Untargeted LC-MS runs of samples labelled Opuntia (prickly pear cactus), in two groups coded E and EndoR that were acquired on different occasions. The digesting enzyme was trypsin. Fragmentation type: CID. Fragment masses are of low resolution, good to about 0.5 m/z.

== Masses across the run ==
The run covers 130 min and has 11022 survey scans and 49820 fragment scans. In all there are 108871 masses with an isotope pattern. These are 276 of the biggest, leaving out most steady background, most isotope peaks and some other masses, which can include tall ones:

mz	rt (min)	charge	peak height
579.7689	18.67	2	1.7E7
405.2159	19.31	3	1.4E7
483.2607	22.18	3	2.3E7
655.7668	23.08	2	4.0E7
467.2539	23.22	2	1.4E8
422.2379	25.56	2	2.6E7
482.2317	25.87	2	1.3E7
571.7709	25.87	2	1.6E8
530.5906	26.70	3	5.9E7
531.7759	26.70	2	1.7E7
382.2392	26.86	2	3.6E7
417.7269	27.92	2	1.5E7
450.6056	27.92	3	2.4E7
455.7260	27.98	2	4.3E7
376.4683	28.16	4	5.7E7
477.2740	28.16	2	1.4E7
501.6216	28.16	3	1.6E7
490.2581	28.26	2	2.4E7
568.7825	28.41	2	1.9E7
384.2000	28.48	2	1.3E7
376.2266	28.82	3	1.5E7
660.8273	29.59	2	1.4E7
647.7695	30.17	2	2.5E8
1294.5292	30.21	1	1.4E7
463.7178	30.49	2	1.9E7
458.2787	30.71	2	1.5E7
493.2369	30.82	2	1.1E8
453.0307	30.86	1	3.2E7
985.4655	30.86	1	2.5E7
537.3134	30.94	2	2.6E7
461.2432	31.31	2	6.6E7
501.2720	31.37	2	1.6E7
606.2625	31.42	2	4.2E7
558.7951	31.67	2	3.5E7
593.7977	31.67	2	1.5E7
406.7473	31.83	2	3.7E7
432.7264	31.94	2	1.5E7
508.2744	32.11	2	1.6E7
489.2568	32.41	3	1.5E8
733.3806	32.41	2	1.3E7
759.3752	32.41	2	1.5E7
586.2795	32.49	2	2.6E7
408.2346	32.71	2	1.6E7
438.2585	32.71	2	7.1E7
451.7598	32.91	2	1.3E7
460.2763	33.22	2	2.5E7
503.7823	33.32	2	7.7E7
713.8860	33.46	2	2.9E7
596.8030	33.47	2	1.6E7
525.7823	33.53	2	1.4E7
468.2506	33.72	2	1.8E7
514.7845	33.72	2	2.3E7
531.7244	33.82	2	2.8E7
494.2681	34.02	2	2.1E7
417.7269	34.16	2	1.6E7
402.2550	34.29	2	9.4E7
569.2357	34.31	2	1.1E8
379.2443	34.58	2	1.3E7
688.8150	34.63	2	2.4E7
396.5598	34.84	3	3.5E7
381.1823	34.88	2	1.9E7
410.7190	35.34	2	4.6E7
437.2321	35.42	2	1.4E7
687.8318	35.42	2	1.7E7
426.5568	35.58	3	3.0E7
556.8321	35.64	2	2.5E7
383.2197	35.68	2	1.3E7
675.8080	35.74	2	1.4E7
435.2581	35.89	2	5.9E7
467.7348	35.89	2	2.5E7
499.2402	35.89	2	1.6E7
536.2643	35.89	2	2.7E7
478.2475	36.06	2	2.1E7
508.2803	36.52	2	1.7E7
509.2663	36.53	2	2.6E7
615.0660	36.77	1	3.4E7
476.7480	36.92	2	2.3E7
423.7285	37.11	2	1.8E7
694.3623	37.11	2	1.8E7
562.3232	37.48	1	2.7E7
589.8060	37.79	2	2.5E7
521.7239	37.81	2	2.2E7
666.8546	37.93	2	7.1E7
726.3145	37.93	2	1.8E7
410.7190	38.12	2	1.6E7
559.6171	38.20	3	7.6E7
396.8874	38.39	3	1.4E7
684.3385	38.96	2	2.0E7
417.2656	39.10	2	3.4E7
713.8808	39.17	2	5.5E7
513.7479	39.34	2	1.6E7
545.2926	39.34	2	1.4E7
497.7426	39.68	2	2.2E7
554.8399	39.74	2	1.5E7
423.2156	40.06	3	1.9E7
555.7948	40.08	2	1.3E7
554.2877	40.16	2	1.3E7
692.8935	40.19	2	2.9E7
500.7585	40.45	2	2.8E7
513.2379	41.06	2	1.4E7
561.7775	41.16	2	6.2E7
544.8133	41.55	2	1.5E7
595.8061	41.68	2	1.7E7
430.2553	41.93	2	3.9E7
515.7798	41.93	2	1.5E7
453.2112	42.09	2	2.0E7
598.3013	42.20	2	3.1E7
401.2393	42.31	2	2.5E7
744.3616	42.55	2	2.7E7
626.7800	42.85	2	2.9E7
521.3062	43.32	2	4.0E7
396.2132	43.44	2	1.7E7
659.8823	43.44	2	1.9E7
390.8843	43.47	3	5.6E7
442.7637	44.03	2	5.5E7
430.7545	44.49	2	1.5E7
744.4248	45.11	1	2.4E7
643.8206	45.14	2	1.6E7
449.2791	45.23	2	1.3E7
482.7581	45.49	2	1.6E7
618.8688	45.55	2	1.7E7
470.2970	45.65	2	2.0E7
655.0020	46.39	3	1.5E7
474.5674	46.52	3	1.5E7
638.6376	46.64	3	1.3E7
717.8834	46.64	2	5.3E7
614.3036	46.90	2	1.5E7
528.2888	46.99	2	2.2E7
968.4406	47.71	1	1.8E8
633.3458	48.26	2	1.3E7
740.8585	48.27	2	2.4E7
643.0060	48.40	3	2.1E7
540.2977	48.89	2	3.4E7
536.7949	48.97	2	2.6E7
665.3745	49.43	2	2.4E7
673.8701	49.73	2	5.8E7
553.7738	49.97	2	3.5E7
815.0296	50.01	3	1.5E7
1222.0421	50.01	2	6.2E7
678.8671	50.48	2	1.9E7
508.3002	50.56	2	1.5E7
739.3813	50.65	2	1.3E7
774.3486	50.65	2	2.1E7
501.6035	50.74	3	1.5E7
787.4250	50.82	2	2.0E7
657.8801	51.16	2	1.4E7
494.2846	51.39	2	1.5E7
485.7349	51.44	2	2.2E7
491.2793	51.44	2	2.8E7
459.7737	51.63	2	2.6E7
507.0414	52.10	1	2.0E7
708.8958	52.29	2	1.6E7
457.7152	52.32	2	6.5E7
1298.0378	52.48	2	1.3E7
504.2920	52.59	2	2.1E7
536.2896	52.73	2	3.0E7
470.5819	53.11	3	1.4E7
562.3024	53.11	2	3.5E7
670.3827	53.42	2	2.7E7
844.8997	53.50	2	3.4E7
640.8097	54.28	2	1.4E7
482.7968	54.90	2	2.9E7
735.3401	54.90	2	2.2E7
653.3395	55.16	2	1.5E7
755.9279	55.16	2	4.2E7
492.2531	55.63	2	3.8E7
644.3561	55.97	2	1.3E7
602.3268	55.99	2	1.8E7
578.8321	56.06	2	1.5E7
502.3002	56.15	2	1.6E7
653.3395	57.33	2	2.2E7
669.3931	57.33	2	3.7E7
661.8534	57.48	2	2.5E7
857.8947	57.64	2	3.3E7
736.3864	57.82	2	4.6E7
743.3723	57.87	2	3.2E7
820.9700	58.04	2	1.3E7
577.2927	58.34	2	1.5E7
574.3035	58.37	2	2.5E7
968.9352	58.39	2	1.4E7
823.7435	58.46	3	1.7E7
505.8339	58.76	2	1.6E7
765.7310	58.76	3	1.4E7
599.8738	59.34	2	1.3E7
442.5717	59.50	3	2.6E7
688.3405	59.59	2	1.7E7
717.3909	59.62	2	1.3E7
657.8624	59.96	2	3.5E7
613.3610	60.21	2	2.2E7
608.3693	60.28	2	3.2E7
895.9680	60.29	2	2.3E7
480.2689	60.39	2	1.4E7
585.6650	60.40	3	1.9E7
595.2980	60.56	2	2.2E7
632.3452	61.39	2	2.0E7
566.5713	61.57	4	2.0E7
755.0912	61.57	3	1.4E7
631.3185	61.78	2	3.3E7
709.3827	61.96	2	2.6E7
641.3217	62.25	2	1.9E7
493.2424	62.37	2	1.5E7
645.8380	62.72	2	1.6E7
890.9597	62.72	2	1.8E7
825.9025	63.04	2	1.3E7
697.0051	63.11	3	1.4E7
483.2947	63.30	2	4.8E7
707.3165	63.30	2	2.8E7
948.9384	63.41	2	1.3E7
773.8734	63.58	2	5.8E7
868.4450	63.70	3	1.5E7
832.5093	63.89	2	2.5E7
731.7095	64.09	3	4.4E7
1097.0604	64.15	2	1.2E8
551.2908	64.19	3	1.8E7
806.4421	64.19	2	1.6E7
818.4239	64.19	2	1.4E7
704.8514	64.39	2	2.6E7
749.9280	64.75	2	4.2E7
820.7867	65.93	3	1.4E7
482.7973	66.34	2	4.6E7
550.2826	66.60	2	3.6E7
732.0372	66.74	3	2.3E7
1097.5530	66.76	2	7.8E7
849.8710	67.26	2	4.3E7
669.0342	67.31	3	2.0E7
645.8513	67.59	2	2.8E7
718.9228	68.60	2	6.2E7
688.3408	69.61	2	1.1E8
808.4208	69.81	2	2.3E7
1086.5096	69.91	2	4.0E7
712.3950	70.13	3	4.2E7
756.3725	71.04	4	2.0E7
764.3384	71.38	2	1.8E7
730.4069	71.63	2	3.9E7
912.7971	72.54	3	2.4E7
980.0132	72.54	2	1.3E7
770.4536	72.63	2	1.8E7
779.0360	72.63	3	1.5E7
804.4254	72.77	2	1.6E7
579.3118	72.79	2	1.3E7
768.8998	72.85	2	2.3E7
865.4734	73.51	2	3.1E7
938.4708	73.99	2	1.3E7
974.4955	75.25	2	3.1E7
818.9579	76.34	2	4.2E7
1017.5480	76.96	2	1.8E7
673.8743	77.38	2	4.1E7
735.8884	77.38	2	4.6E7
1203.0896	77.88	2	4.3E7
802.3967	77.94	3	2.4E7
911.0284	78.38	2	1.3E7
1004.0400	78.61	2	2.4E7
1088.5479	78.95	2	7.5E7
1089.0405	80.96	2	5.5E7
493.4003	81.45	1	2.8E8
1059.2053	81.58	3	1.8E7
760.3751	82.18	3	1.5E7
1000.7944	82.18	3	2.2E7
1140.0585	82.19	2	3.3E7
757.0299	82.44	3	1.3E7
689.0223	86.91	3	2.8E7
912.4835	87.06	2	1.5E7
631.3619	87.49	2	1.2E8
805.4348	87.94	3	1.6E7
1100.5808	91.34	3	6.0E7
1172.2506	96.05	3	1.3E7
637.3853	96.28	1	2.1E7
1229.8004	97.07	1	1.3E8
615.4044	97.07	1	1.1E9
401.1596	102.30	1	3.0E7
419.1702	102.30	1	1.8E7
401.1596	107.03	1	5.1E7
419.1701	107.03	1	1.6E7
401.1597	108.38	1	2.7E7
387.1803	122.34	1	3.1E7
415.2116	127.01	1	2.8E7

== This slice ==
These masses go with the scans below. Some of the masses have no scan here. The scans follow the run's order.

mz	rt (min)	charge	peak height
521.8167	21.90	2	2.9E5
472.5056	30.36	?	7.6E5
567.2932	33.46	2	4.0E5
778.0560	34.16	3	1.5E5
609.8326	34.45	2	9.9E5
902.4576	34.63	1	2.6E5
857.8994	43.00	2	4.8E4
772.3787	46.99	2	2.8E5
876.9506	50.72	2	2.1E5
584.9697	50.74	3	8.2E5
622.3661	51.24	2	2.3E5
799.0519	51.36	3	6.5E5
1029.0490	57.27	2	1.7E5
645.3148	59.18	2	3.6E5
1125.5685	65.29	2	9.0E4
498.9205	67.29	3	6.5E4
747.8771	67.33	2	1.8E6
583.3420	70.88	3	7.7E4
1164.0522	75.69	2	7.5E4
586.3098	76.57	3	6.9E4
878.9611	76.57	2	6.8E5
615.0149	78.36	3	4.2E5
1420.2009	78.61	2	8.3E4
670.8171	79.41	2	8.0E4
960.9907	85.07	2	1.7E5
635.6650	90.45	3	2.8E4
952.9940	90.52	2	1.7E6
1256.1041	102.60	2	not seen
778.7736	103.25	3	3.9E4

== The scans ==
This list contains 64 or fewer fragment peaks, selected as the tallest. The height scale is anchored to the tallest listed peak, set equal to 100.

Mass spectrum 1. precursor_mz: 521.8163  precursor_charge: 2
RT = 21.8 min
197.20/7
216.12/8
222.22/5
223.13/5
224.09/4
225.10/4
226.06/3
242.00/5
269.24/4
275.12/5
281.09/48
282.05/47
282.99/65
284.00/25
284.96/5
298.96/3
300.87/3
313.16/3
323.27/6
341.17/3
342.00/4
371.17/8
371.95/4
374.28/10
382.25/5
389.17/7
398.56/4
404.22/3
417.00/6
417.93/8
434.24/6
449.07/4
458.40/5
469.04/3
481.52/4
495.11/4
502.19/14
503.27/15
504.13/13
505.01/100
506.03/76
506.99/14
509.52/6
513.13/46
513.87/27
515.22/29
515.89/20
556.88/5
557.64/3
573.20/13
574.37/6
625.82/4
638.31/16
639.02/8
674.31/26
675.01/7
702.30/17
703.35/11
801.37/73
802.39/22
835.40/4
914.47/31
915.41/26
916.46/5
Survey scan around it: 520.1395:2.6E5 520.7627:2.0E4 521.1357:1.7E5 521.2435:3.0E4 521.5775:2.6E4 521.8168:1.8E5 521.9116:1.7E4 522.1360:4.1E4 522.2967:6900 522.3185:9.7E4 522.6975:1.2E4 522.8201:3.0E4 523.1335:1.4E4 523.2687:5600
Peak labels:
m/z 275.12: y3
m/z 389.17: y4
m/z 502.19: y5
m/z 573.20: y6
m/z 702.30: y7
m/z 801.37: y8
m/z 914.47: y9
m/z 341.17: b3
m/z 371.17: y4-H2O
m/z 225.10: b2-NH3
m/z 323.27: b3-H2O
m/z 313.16: a3
m/z 513.13: precursor-H2O^2+
m/z 574.37: y6 isotope
m/z 802.39: y8 isotope
Ranked matches:
  KIVEALNAGK (99%)

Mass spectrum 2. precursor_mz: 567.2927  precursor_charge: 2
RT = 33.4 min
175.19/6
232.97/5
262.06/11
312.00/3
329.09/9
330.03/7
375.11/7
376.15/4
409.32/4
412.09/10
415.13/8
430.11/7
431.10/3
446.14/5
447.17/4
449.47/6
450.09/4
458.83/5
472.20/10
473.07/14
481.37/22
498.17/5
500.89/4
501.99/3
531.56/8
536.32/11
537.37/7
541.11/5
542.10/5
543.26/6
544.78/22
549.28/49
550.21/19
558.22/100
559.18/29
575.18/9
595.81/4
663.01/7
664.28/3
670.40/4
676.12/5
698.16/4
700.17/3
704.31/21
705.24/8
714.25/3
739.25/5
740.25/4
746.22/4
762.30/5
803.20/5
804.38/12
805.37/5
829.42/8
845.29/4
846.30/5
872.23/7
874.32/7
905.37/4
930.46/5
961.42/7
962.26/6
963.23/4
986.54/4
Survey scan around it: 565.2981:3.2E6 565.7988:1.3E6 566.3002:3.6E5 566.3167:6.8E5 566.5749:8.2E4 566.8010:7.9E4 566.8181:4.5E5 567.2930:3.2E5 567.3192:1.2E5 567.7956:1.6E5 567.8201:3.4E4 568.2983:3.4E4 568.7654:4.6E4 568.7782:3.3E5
Peak labels:
m/z 262.06: y2
m/z 375.11: y3
m/z 446.14: y4
m/z 575.18: y5
m/z 704.31: y6
m/z 874.32: y8
m/z 961.42: y9
m/z 481.37: y9^2+
m/z 430.11: b5
m/z 872.23: b9
m/z 472.20: y9-H2O^2+
m/z 412.09: b5-H2O
m/z 541.11: b6-H2O
m/z 558.22: precursor-H2O^2+
m/z 705.24: y6 isotope
Ranked matches:
  ATSGLEEAISR (99%)

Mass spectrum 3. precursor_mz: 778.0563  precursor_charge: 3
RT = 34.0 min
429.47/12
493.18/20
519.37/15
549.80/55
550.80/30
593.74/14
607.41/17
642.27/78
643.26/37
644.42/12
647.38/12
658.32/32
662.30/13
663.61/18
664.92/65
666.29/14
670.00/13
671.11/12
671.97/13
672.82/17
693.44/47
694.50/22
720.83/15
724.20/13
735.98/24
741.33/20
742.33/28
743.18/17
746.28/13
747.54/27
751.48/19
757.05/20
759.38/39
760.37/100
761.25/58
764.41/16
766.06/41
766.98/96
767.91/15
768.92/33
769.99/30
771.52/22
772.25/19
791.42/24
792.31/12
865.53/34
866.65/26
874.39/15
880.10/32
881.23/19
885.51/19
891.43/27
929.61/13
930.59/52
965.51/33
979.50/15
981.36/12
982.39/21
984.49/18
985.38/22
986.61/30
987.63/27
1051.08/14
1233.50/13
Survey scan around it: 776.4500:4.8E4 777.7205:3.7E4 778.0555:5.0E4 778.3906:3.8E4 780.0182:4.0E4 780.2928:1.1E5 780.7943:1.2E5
Peak labels:
m/z 642.27: y5
m/z 429.47: y7^2+
m/z 985.38: y8
m/z 549.80: y9^2+
m/z 607.41: y10^2+
m/z 671.97: y11^2+
m/z 735.98: y12^2+
m/z 865.53: y14^2+
m/z 986.61: y16^2+
m/z 658.32: y16^3+
m/z 1051.08: y17^2+
m/z 1233.50: b10
m/z 664.92: b11-H2O^2+
m/z 643.26: y5 isotope
Ranked matches:
  ETEIEMQKEDIQSKPEQIR as its M+1 isotope (99%)

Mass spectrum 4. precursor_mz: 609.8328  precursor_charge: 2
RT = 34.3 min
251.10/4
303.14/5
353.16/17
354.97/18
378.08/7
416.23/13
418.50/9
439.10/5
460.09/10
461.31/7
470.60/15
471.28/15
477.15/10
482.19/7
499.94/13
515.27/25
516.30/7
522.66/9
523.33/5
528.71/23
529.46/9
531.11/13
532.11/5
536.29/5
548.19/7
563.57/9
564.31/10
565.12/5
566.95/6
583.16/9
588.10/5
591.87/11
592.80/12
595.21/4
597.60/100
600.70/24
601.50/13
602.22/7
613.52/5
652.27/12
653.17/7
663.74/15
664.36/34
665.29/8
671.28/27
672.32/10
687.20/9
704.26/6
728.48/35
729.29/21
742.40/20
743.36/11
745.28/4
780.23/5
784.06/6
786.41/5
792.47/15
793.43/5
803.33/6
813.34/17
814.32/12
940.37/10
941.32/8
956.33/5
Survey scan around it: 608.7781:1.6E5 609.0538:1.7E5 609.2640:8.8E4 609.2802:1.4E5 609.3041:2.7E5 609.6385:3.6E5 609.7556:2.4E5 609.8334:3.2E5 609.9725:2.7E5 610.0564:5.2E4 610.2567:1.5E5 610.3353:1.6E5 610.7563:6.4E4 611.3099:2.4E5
Peak labels:
m/z 303.14: y2
m/z 416.23: y3
m/z 515.27: y4
m/z 671.28: y6
m/z 742.40: y7
m/z 813.34: y8
m/z 477.15: b5
m/z 548.19: b6
m/z 704.26: b8
m/z 803.33: b9
m/z 460.09: b5-NH3
m/z 531.11: b6-NH3
m/z 588.10: b7-NH3
m/z 687.20: b8-NH3
m/z 786.41: b9-NH3
m/z 378.08: a4
m/z 600.70: precursor-H2O^2+
m/z 516.30: y4 isotope
m/z 532.11: b6-NH3 isotope
m/z 672.32: y6 isotope
m/z 743.36: y7 isotope
Ranked matches:
  AGNYAAGVVIQR (99%)

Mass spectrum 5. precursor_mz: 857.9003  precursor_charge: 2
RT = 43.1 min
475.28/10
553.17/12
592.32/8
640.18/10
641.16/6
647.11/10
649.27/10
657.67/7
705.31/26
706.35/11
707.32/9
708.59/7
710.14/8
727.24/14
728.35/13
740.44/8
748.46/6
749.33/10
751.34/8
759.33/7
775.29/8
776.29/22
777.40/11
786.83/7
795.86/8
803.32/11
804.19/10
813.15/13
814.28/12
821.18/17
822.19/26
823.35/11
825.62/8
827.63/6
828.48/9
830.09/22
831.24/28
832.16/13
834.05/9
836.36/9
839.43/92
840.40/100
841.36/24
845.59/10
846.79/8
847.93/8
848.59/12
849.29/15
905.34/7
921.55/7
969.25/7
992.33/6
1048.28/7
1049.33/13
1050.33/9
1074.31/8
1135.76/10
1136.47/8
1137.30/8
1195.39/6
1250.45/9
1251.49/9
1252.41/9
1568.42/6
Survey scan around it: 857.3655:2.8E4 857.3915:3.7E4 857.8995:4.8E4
Peak labels:
m/z 475.28: y4
m/z 776.29: y7
m/z 905.34: y8
m/z 1049.33: y10
m/z 1136.47: y11
m/z 1250.45: y12
m/z 1568.42: b15
m/z 759.33: y7-NH3
m/z 649.27: b6-NH3
m/z 705.31: y6 or b7-H2O
m/z 777.40: y7 isotope
m/z 1050.33: y10 isotope
Ranked matches:
  AFFVNSGSEAN(+0.98)DTQVK (85%)
  AFFVNSGSEANDTQ(+0.98)VK (10%)

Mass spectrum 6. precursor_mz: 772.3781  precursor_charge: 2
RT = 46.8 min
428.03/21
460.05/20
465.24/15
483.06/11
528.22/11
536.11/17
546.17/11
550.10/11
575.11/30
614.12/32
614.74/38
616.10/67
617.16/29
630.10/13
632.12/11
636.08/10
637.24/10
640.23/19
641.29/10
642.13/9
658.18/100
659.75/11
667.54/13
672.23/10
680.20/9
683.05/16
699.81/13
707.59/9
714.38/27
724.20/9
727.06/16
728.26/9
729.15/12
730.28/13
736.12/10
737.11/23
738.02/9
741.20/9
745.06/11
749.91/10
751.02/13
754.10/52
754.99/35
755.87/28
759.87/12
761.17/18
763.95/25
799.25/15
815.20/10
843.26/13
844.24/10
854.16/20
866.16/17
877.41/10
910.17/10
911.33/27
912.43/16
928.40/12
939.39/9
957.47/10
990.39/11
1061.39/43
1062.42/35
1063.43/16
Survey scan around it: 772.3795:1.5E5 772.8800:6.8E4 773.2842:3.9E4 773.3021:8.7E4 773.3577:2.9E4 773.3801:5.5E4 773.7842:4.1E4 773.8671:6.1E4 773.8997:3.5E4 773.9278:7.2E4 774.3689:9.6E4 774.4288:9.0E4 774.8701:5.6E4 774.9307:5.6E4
Peak labels:
m/z 616.10: y5
m/z 729.15: y6
m/z 843.26: y7
m/z 990.39: y8
m/z 1061.39: y9
m/z 483.06: b5
m/z 928.40: b9
m/z 465.24: b5-H2O
m/z 617.16: y5 isotope
m/z 1062.42: y9 isotope
Ranked matches:
  GPQTVAFNLPNDDR (90%)

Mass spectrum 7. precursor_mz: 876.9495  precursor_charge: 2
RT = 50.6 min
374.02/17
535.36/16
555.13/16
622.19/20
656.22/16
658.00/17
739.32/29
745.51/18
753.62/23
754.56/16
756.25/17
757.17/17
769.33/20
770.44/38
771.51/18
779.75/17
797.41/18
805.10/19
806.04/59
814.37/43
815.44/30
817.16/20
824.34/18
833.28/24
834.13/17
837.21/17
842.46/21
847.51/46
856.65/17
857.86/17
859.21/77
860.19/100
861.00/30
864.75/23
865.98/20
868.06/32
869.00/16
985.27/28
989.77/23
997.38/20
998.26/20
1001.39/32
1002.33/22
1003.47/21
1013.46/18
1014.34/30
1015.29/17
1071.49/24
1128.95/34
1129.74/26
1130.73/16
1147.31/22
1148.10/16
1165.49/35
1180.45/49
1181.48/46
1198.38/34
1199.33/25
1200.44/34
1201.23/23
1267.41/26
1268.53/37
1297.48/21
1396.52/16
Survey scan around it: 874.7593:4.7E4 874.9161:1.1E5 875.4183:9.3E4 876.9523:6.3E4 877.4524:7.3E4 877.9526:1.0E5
Peak labels:
m/z 535.36: y4
m/z 622.19: y5
m/z 769.33: y6
m/z 997.38: y8
m/z 1198.38: y10
m/z 1297.48: y11
m/z 1396.52: y12
m/z 555.13: b5
m/z 739.32: b7-NH3
m/z 756.25: b7 or y13^2+
m/z 868.06: precursor-H2O^2+
m/z 1199.33: y10 isotope
Ranked matches:
  KLDVVSNEVFSSC(+57.02)LR (99%)

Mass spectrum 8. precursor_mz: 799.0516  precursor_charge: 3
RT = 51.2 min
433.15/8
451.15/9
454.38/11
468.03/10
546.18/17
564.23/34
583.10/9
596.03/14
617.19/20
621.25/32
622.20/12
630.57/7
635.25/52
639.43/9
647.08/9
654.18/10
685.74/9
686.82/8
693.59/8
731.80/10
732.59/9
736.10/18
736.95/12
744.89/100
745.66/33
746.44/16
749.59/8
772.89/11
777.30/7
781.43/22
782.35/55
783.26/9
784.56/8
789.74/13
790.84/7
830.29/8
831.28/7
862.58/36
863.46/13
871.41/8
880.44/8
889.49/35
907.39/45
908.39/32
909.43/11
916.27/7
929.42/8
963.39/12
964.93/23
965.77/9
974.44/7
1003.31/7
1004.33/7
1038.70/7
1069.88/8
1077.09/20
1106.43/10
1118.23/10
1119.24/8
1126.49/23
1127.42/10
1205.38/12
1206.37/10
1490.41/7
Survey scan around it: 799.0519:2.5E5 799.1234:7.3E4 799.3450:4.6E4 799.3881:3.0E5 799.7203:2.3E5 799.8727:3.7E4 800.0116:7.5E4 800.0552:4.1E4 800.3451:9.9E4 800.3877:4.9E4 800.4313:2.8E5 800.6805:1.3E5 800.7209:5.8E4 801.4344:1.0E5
Peak labels:
m/z 468.03: y4
m/z 583.10: y5
m/z 654.18: y6
m/z 916.27: y8
m/z 1003.31: y9
m/z 1118.23: y10
m/z 1205.38: y11
m/z 744.89: y14^2+
m/z 929.42: y17^2+
m/z 1069.88: y20^2+
m/z 454.38: b9^2+
m/z 596.03: b12^2+
m/z 639.43: b13^2+
m/z 871.41: b17^2+
m/z 451.15: y4-NH3
m/z 777.30: b8-NH3
m/z 889.49: b9-H2O
m/z 630.57: b13-H2O^2+
m/z 862.58: b17-H2O^2+
m/z 907.39: b9 or b18^2+
m/z 964.93: y18^2+ or b19^2+
m/z 1119.24: y10 isotope
m/z 1206.37: y11 isotope
Ranked matches:
  GKAPIAQQLPGESDSDFADFSSK (99%)

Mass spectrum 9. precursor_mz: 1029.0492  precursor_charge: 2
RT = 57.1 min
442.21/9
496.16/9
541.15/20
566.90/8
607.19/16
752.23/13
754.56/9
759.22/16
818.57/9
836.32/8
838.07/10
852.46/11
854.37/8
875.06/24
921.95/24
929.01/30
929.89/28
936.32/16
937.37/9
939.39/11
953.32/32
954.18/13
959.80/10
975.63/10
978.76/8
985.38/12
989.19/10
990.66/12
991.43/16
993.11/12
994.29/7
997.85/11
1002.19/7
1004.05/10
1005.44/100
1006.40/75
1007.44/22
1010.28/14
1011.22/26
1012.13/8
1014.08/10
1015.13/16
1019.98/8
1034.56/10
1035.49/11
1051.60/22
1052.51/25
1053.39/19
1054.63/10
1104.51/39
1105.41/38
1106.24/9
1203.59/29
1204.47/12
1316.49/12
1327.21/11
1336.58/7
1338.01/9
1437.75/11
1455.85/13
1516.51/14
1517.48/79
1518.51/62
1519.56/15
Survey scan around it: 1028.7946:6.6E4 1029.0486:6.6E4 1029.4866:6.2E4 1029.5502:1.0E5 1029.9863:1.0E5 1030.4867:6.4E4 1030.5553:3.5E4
Peak labels:
m/z 1005.44: y9
m/z 1104.51: y10
m/z 1203.59: y11
m/z 929.01: y17^2+
m/z 541.15: b5
m/z 854.37: b8
m/z 953.32: b9
m/z 1052.51: b10
m/z 836.32: b8-H2O
m/z 936.32: b9-NH3
m/z 1034.56: b10-H2O
m/z 1035.49: b10-NH3
m/z 1019.98: precursor-H2O^2+
m/z 937.37: b9-NH3 isotope
m/z 954.18: b9 isotope
m/z 1006.40: y9 isotope
m/z 1053.39: b10 isotope
m/z 1204.47: y11 isotope
Ranked matches:
  LSPENEAIVVPTQVNYVGK (90%)

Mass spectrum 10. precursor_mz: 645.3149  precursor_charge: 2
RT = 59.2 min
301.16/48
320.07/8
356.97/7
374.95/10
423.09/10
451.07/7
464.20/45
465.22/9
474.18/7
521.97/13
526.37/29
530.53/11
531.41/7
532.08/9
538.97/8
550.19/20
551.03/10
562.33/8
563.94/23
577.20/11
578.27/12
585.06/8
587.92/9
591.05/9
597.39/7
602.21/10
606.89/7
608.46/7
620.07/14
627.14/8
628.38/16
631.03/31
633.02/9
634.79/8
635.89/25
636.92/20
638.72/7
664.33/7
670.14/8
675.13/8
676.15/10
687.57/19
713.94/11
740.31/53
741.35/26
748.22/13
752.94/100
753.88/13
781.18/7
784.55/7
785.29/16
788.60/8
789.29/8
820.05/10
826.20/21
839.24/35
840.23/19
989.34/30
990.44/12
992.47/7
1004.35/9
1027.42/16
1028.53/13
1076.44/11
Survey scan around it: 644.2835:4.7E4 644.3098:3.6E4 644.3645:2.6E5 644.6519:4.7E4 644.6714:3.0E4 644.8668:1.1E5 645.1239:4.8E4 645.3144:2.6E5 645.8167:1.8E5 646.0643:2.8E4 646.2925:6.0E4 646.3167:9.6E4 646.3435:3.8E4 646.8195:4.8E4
Peak labels:
m/z 301.16: y3
m/z 464.20: y4
m/z 577.20: y5
m/z 740.31: y6
m/z 839.24: y7
m/z 1027.42: y9
m/z 320.07: b3
m/z 451.07: b4
m/z 550.19: b5
m/z 826.20: b7
m/z 989.34: b8
m/z 532.08: b5-H2O
m/z 423.09: a4
m/z 465.22: y4 isotope
m/z 741.35: y6 isotope
m/z 840.23: y7 isotope
m/z 990.44: b8 isotope
m/z 1028.53: y9 isotope
Ranked matches:
  FDGMVYLYPGK (99%)

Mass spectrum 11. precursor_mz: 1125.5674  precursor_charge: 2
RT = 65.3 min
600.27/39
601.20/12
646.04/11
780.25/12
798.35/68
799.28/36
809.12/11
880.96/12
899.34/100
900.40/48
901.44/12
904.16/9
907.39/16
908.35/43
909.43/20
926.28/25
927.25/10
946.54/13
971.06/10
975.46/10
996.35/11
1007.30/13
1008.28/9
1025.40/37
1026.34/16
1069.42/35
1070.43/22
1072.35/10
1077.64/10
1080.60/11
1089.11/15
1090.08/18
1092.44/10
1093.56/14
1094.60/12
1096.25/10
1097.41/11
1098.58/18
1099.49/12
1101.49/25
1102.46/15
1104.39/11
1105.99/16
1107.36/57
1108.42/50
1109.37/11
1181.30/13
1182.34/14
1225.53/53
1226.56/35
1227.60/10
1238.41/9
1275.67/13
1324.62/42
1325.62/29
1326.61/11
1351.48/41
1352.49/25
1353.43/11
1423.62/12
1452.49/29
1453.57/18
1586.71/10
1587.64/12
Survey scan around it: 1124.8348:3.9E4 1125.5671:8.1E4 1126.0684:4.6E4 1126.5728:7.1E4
Peak labels:
m/z 600.27: y6
m/z 798.35: y8
m/z 899.34: y9
m/z 1069.42: y11
m/z 1225.53: y13
m/z 1324.62: y14
m/z 1423.62: y15
m/z 1586.71: y16
m/z 926.28: b8
m/z 1181.30: b11
m/z 1238.41: b12
m/z 1351.48: b13
m/z 1452.49: b14
m/z 780.25: y8-H2O
m/z 646.04: b6-H2O
m/z 809.12: b7-H2O
m/z 908.35: b8-H2O
m/z 1007.30: b9-H2O
m/z 1107.36: b10-NH3
m/z 1025.40: b9 or y20^2+
m/z 601.20: y6 isotope
m/z 799.28: y8 isotope
m/z 900.40: y9 isotope
m/z 909.43: b8-H2O isotope
m/z 927.25: b8 isotope
m/z 1070.43: y11 isotope
m/z 1108.42: b10-NH3 isotope
m/z 1226.56: y13 isotope
m/z 1325.62: y14 isotope
m/z 1352.49: b13 isotope
m/z 1453.57: b14 isotope
m/z 1587.64: y16 isotope
Ranked matches:
  EAQDGYYVVVGGITPTPLGEGK (90%)

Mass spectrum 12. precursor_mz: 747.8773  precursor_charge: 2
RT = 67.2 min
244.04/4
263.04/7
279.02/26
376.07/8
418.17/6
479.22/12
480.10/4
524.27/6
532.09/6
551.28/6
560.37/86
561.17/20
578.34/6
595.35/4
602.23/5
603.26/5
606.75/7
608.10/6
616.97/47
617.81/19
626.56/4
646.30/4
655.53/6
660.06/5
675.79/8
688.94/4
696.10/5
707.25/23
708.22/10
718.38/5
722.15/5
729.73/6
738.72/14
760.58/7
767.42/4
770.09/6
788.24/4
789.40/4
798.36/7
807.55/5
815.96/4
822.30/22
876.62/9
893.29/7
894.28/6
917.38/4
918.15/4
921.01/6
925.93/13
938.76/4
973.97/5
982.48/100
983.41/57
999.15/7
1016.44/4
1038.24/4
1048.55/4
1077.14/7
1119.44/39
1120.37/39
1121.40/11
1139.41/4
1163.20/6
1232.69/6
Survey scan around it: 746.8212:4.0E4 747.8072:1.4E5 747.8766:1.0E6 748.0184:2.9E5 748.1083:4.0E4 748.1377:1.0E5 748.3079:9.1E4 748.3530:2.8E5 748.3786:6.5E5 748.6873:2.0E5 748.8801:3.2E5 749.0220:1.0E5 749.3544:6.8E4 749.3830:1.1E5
Peak labels:
m/z 479.22: y4
m/z 578.34: y5
m/z 707.25: y6
m/z 893.29: y8
m/z 1119.44: y10
m/z 560.37: y10^2+
m/z 1232.69: y11
m/z 616.97: y11^2+
m/z 263.04: b2
m/z 376.07: b3
m/z 602.23: b5
m/z 788.24: b7
m/z 917.38: b8
m/z 1016.44: b9
m/z 789.40: y7-NH3
m/z 738.72: precursor-H2O^2+
m/z 480.10: y4 isotope
m/z 708.22: y6 isotope
Ranked matches:
  FDLPESVEVFGQK (99%)

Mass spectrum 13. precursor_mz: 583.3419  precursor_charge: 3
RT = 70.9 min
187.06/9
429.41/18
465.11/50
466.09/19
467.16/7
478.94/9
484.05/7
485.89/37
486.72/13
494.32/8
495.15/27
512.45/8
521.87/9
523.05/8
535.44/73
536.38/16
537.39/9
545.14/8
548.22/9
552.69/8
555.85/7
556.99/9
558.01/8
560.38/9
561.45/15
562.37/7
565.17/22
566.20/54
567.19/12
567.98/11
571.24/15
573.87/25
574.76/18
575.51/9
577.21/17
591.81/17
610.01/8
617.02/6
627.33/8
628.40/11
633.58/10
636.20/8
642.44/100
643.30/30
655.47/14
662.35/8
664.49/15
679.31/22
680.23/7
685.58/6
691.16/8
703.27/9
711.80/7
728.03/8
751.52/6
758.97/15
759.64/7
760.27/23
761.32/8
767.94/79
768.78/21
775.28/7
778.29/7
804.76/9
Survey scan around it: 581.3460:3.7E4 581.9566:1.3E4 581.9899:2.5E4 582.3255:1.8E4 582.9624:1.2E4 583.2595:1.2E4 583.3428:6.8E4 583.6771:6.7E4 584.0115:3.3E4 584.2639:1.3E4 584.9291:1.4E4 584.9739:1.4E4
Peak labels:
m/z 465.11: y4
m/z 566.20: y5
m/z 679.31: y6
m/z 778.29: y7
m/z 429.41: b8^2+
m/z 485.89: b9^2+
m/z 535.44: b10^2+
m/z 591.81: b11^2+
m/z 642.44: b12^2+
m/z 728.03: b14^2+
m/z 548.22: y5-H2O
m/z 466.09: y4 isotope
m/z 567.19: y5 isotope
m/z 680.23: y6 isotope
Ranked matches:
  IDHALPLPLVLTGNFK (90%)

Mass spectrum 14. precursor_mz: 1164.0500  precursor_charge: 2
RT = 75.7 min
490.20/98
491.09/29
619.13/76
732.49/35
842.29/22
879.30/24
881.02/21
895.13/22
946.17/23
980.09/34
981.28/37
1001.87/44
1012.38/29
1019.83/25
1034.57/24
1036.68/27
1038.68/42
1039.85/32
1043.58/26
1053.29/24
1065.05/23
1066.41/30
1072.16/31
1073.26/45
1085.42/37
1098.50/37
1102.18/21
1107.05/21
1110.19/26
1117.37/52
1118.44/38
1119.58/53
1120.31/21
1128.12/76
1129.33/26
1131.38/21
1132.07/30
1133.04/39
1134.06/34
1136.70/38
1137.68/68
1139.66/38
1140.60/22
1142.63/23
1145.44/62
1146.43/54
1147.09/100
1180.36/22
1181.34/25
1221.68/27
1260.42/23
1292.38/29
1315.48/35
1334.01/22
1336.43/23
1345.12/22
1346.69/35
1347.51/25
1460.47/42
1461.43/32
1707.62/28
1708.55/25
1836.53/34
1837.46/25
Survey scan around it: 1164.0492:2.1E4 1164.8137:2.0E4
Peak labels:
m/z 490.20: y4
m/z 619.13: y5
m/z 732.49: y6
m/z 879.30: y7
m/z 1180.36: y10
m/z 1346.69: b12
m/z 1707.62: b15
m/z 1034.57: y9-NH3
m/z 491.09: y4 isotope
m/z 1347.51: b12 isotope
m/z 1708.55: b15 isotope
Ranked matches:
  TC(+57.02)ILVSEEDVEATFIEPSMR as its M+1 isotope (70%)

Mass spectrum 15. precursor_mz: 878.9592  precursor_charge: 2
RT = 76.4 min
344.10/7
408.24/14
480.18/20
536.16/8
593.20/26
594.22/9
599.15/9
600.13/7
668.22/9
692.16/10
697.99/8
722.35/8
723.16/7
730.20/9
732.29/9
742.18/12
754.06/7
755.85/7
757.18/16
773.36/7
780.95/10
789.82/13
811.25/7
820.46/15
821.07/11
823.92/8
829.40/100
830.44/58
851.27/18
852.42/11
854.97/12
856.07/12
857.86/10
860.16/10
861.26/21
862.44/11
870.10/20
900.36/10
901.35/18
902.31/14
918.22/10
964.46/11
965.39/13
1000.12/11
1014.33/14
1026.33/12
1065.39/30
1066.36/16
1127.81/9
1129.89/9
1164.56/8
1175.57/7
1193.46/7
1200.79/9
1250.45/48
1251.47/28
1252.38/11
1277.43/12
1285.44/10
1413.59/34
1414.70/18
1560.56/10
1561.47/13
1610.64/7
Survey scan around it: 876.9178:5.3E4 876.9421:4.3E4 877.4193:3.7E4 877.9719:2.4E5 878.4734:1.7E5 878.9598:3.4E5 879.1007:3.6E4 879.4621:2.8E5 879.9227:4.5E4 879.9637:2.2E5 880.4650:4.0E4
Peak labels:
m/z 480.18: y4
m/z 593.20: y5
m/z 722.35: y6
m/z 851.27: y7
m/z 964.46: y8
m/z 1065.39: y9
m/z 1193.46: y10
m/z 1250.45: y11
m/z 1413.59: y12
m/z 1560.56: y13
m/z 780.95: y13^2+
m/z 829.40: y14^2+
m/z 344.10: b3
m/z 692.16: b6
m/z 1164.56: b10
m/z 1277.43: b11
m/z 1610.64: b14
m/z 1175.57: y10-H2O
m/z 536.16: a5
m/z 870.10: precursor-H2O^2+
m/z 594.22: y5 isotope
m/z 852.42: y7 isotope
m/z 1066.36: y9 isotope
m/z 1251.47: y11 isotope
m/z 1414.70: y12 isotope
Ranked matches:
  VPFYGQTLEELGLYK (99%)

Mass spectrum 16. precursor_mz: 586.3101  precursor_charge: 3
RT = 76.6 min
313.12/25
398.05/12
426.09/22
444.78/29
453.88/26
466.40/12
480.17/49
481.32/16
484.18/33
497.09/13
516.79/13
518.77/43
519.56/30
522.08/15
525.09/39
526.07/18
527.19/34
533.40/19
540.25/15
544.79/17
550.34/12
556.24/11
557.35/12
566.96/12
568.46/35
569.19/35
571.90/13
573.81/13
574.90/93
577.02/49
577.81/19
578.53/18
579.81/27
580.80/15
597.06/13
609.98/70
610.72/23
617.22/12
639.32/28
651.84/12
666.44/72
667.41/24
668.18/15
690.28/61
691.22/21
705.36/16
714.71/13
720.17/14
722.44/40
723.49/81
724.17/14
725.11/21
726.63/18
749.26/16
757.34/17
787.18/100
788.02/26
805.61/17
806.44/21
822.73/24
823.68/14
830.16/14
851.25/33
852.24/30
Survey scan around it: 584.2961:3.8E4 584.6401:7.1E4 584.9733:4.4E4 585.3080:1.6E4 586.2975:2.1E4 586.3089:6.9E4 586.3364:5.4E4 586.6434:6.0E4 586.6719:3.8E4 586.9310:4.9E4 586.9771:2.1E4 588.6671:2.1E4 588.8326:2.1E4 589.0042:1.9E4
The same neutral mass as scan 15, at another charge and at about the same time. Recurring here: scan 15's y4, y6 and y7.
Peak labels:
m/z 480.17: y4
m/z 722.44: y6
m/z 851.25: y7
m/z 426.09: y7^2+
m/z 533.40: y9^2+
m/z 453.88: b8^2+
m/z 639.32: b11^2+
m/z 481.32: y4 isotope
Ranked matches:
  VPFYGQTLEELGLYK (70%)

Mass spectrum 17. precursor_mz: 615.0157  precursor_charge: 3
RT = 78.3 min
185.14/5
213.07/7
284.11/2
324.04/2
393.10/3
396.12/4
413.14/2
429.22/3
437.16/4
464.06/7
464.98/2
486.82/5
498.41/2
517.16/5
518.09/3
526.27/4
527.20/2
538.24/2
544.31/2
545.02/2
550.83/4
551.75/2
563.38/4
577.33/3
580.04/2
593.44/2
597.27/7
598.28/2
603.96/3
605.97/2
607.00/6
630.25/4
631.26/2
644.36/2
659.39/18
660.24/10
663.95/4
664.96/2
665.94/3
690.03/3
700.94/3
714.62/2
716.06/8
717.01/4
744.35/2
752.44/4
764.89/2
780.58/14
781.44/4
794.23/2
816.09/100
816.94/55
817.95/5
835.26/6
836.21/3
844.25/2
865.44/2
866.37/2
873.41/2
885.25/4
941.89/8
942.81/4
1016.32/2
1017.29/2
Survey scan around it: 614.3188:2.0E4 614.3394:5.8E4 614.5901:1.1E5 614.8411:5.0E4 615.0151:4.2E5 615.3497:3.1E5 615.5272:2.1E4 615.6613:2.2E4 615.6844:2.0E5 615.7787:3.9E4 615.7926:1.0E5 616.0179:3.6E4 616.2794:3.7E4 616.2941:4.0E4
Peak labels: none
Ranked matches: unknown

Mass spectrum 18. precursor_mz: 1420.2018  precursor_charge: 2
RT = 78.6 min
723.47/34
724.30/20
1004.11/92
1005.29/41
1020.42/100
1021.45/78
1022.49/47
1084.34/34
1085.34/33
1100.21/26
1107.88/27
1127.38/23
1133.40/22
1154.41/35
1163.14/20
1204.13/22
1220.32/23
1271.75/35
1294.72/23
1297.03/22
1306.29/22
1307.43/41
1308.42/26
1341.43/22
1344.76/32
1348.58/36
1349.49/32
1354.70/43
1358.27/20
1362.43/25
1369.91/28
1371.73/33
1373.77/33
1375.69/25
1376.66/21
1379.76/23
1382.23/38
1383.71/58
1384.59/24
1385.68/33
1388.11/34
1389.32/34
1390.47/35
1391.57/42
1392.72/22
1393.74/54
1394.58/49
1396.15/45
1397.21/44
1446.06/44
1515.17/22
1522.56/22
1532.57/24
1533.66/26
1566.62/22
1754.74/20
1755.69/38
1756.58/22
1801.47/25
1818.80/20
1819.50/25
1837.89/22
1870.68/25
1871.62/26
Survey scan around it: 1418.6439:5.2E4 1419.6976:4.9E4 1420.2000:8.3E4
Peak labels:
m/z 723.47: y7
m/z 1020.42: y10
m/z 1133.40: y11
m/z 1220.32: y12
m/z 1307.43: y13
m/z 1754.74: y17
m/z 1084.34: b11
m/z 1818.80: b18
m/z 724.30: y7 isotope
m/z 1021.45: y10 isotope
m/z 1308.42: y13 isotope
Ranked matches:
  LPSPMGESAVDC(+57.02)SSLSSLPTVSFTIAGK as its M+1 isotope (60%)

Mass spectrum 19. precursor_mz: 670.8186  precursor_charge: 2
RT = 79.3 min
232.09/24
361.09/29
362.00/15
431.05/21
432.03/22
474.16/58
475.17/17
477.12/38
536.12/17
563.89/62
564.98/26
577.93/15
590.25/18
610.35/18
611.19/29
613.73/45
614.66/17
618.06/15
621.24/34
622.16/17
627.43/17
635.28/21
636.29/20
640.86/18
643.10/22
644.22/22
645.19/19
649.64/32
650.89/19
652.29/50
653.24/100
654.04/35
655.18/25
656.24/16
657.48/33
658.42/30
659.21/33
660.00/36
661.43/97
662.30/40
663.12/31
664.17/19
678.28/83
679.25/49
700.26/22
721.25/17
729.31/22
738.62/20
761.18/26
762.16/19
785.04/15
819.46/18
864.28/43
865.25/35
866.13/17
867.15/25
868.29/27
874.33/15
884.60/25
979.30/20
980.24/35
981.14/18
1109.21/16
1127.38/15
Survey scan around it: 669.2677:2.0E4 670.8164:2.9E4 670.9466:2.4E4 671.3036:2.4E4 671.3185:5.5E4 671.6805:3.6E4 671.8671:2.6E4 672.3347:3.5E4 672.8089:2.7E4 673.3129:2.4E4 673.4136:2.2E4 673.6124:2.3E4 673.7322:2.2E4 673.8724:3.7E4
Peak labels:
m/z 232.09: y2
m/z 361.09: y3
m/z 474.16: y4
m/z 621.24: y5
m/z 678.28: y6
m/z 864.28: y7
m/z 979.30: y8
m/z 563.89: y9^2+
m/z 477.12: b4
m/z 867.15: b7
m/z 980.24: b8
m/z 661.43: precursor-H2O^2+
m/z 475.17: y4 isotope
m/z 622.16: y5 isotope
m/z 981.14: b8 isotope
Ranked matches:
  VDFDWGFLEGR (99%)

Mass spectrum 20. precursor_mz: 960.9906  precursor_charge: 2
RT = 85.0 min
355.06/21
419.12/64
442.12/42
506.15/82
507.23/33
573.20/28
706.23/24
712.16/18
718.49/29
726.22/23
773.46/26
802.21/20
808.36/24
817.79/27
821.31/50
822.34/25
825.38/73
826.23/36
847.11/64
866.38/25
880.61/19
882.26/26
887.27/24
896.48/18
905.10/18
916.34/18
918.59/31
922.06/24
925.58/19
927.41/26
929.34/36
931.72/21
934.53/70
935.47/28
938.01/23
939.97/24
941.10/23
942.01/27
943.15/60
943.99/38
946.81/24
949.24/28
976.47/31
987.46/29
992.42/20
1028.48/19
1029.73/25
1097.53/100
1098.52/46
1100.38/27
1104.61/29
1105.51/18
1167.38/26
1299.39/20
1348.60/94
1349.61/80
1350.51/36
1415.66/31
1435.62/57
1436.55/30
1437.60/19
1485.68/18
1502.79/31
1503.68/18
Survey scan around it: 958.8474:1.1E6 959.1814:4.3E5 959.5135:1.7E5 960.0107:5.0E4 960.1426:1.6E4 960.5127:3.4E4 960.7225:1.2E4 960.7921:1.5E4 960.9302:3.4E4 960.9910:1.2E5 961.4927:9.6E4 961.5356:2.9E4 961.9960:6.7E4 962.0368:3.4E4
Peak labels:
m/z 419.12: y3
m/z 506.15: y4
m/z 706.23: y6
m/z 821.31: y7
m/z 934.53: y8
m/z 1104.61: y10
m/z 1348.60: y12
m/z 1435.62: y13
m/z 718.49: y13^2+
m/z 825.38: y15^2+
m/z 573.20: b6
m/z 987.46: b10
m/z 1100.38: b11
m/z 1415.66: b14
m/z 1502.79: b15
m/z 916.34: y8-H2O
m/z 507.23: y4 isotope
m/z 822.34: y7 isotope
m/z 935.47: y8 isotope
m/z 1105.51: y10 isotope
m/z 1349.61: y12 isotope
m/z 1436.55: y13 isotope
m/z 1503.68: b15 isotope
Ranked matches:
  SALDVSPFGLIDSLSPM(+15.99)R (99%)

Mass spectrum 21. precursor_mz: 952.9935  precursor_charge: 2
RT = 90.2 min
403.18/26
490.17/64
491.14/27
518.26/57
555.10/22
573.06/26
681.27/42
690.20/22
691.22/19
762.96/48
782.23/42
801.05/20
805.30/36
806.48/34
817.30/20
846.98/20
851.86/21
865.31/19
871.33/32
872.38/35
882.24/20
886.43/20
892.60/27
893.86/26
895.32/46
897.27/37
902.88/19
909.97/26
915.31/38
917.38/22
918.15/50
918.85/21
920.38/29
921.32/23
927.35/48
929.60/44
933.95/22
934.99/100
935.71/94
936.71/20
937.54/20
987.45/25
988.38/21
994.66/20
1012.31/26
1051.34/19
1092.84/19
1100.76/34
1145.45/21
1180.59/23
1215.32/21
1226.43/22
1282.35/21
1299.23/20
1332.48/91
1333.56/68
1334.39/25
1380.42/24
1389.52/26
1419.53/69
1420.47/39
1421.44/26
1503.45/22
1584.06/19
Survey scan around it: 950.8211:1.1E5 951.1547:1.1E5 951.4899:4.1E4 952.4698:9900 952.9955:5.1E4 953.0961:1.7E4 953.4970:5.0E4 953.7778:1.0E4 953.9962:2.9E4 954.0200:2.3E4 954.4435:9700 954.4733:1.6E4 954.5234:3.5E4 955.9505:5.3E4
Relative to scan 20, the neutral mass is about 15.99 Da lighter. Recurring here: that scan's b6 and b10. Moved by the same mass: scan 20's y3 to 403.18, y4 to 490.17, y6 to 690.20, y7 to 805.30, y8 to 918.15.
Peak labels:
m/z 403.18: y3
m/z 490.17: y4
m/z 690.20: y6
m/z 805.30: y7
m/z 918.15: y8
m/z 1332.48: y12
m/z 1419.53: y13
m/z 573.06: b6
m/z 817.30: b8
m/z 987.45: b10
m/z 1215.32: b12
m/z 555.10: b6-H2O
m/z 491.14: y4 isotope
m/z 1333.56: y12 isotope
m/z 1420.47: y13 isotope
Ranked matches:
  SALDVSPFGLIDSLSPMR (99%)

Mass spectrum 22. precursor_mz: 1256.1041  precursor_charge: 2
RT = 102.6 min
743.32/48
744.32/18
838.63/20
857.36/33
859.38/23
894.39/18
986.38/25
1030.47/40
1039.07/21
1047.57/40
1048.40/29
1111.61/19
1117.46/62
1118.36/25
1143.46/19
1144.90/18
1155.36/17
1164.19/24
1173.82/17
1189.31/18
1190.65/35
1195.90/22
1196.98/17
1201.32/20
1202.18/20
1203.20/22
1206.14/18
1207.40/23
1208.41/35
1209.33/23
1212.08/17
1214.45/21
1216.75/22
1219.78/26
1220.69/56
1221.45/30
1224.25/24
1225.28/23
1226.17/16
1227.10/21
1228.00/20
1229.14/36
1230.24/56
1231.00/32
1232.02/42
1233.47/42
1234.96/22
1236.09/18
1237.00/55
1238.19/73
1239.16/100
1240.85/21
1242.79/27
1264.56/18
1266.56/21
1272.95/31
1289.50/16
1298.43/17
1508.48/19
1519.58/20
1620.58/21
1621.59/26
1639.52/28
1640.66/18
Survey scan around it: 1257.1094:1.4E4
Peak labels:
m/z 743.32: y7
m/z 857.36: y8
m/z 1117.46: y10
m/z 1264.56: y11
m/z 1508.48: b13-NH3
m/z 986.38: y9 or b9-H2O
m/z 744.32: y7 isotope
m/z 1118.36: y10 isotope
Ranked matches:
  SVSQLMNLMDQFMENPLLSASR (60%)

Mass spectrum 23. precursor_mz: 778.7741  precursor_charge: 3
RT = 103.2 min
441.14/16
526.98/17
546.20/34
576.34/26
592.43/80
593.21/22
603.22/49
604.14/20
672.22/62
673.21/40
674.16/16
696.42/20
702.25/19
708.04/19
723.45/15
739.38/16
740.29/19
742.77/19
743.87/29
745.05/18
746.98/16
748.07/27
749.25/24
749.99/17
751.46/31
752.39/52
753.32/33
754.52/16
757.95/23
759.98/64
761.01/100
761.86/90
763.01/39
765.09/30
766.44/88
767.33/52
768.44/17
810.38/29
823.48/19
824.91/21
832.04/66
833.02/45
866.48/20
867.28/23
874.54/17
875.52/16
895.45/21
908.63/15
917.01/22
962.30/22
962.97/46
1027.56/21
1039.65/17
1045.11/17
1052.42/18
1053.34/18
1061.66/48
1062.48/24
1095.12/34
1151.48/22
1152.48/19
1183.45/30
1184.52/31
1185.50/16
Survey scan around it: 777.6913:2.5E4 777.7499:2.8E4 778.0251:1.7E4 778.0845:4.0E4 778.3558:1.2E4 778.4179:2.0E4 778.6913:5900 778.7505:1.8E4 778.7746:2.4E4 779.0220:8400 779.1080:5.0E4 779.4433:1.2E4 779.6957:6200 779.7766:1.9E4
Peak labels:
m/z 546.20: y4
m/z 603.22: y5
m/z 1183.45: y11
m/z 592.43: y11^2+
m/z 832.04: y16^2+
m/z 917.01: y18^2+
m/z 672.22: b6
m/z 1052.42: b10
m/z 1151.48: b11
m/z 576.34: b11^2+
m/z 866.48: b17^2+
m/z 1045.11: b20^2+
m/z 604.14: y5 isotope
m/z 1152.48: b11 isotope
Ranked matches:
  WAMLAVPGILVPEALGLGNWVK (45%)
  WAMLAVPGIIVPEALGLGNWVK (45%)

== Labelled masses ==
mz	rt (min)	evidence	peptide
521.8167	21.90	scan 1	KIVEALNAGK
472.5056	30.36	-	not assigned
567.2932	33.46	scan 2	ATSGLEEAISR
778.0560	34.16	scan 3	ETEIEMQKEDIQSKPEQIR as its M+1 isotope
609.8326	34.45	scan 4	AGNYAAGVVIQR
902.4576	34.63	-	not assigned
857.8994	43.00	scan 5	AFFVNSGSEAN(+0.98)DTQVK (site uncertain)
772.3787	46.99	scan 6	GPQTVAFNLPNDDR
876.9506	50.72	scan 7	KLDVVSNEVFSSC(+57.02)LR
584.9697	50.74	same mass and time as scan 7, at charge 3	KLDVVSNEVFSSC(+57.02)LR
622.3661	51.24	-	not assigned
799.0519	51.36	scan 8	GKAPIAQQLPGESDSDFADFSSK
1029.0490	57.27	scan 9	LSPENEAIVVPTQVNYVGK
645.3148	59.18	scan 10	FDGMVYLYPGK
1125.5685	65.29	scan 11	EAQDGYYVVVGGITPTPLGEGK
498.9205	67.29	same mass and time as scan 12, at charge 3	FDLPESVEVFGQK
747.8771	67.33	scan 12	FDLPESVEVFGQK
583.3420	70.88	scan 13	IDHALPLPLVLTGNFK
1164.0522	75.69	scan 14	TC(+57.02)ILVSEEDVEATFIEPSMR as its M+1 isotope (uncertain)
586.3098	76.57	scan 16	VPFYGQTLEELGLYK (uncertain)
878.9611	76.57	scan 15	VPFYGQTLEELGLYK
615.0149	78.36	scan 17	not assigned
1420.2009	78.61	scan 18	LPSPMGESAVDC(+57.02)SSLSSLPTVSFTIAGK as its M+1 isotope (uncertain)
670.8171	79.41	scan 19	VDFDWGFLEGR
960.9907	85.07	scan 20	SALDVSPFGLIDSLSPM(+15.99)R
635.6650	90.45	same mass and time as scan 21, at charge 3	SALDVSPFGLIDSLSPMR
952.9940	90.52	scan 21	SALDVSPFGLIDSLSPMR
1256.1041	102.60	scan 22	SVSQLMNLMDQFMENPLLSASR (uncertain)
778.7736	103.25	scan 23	WAMLAVPGILVPEALGLGNWVK (I or L uncertain)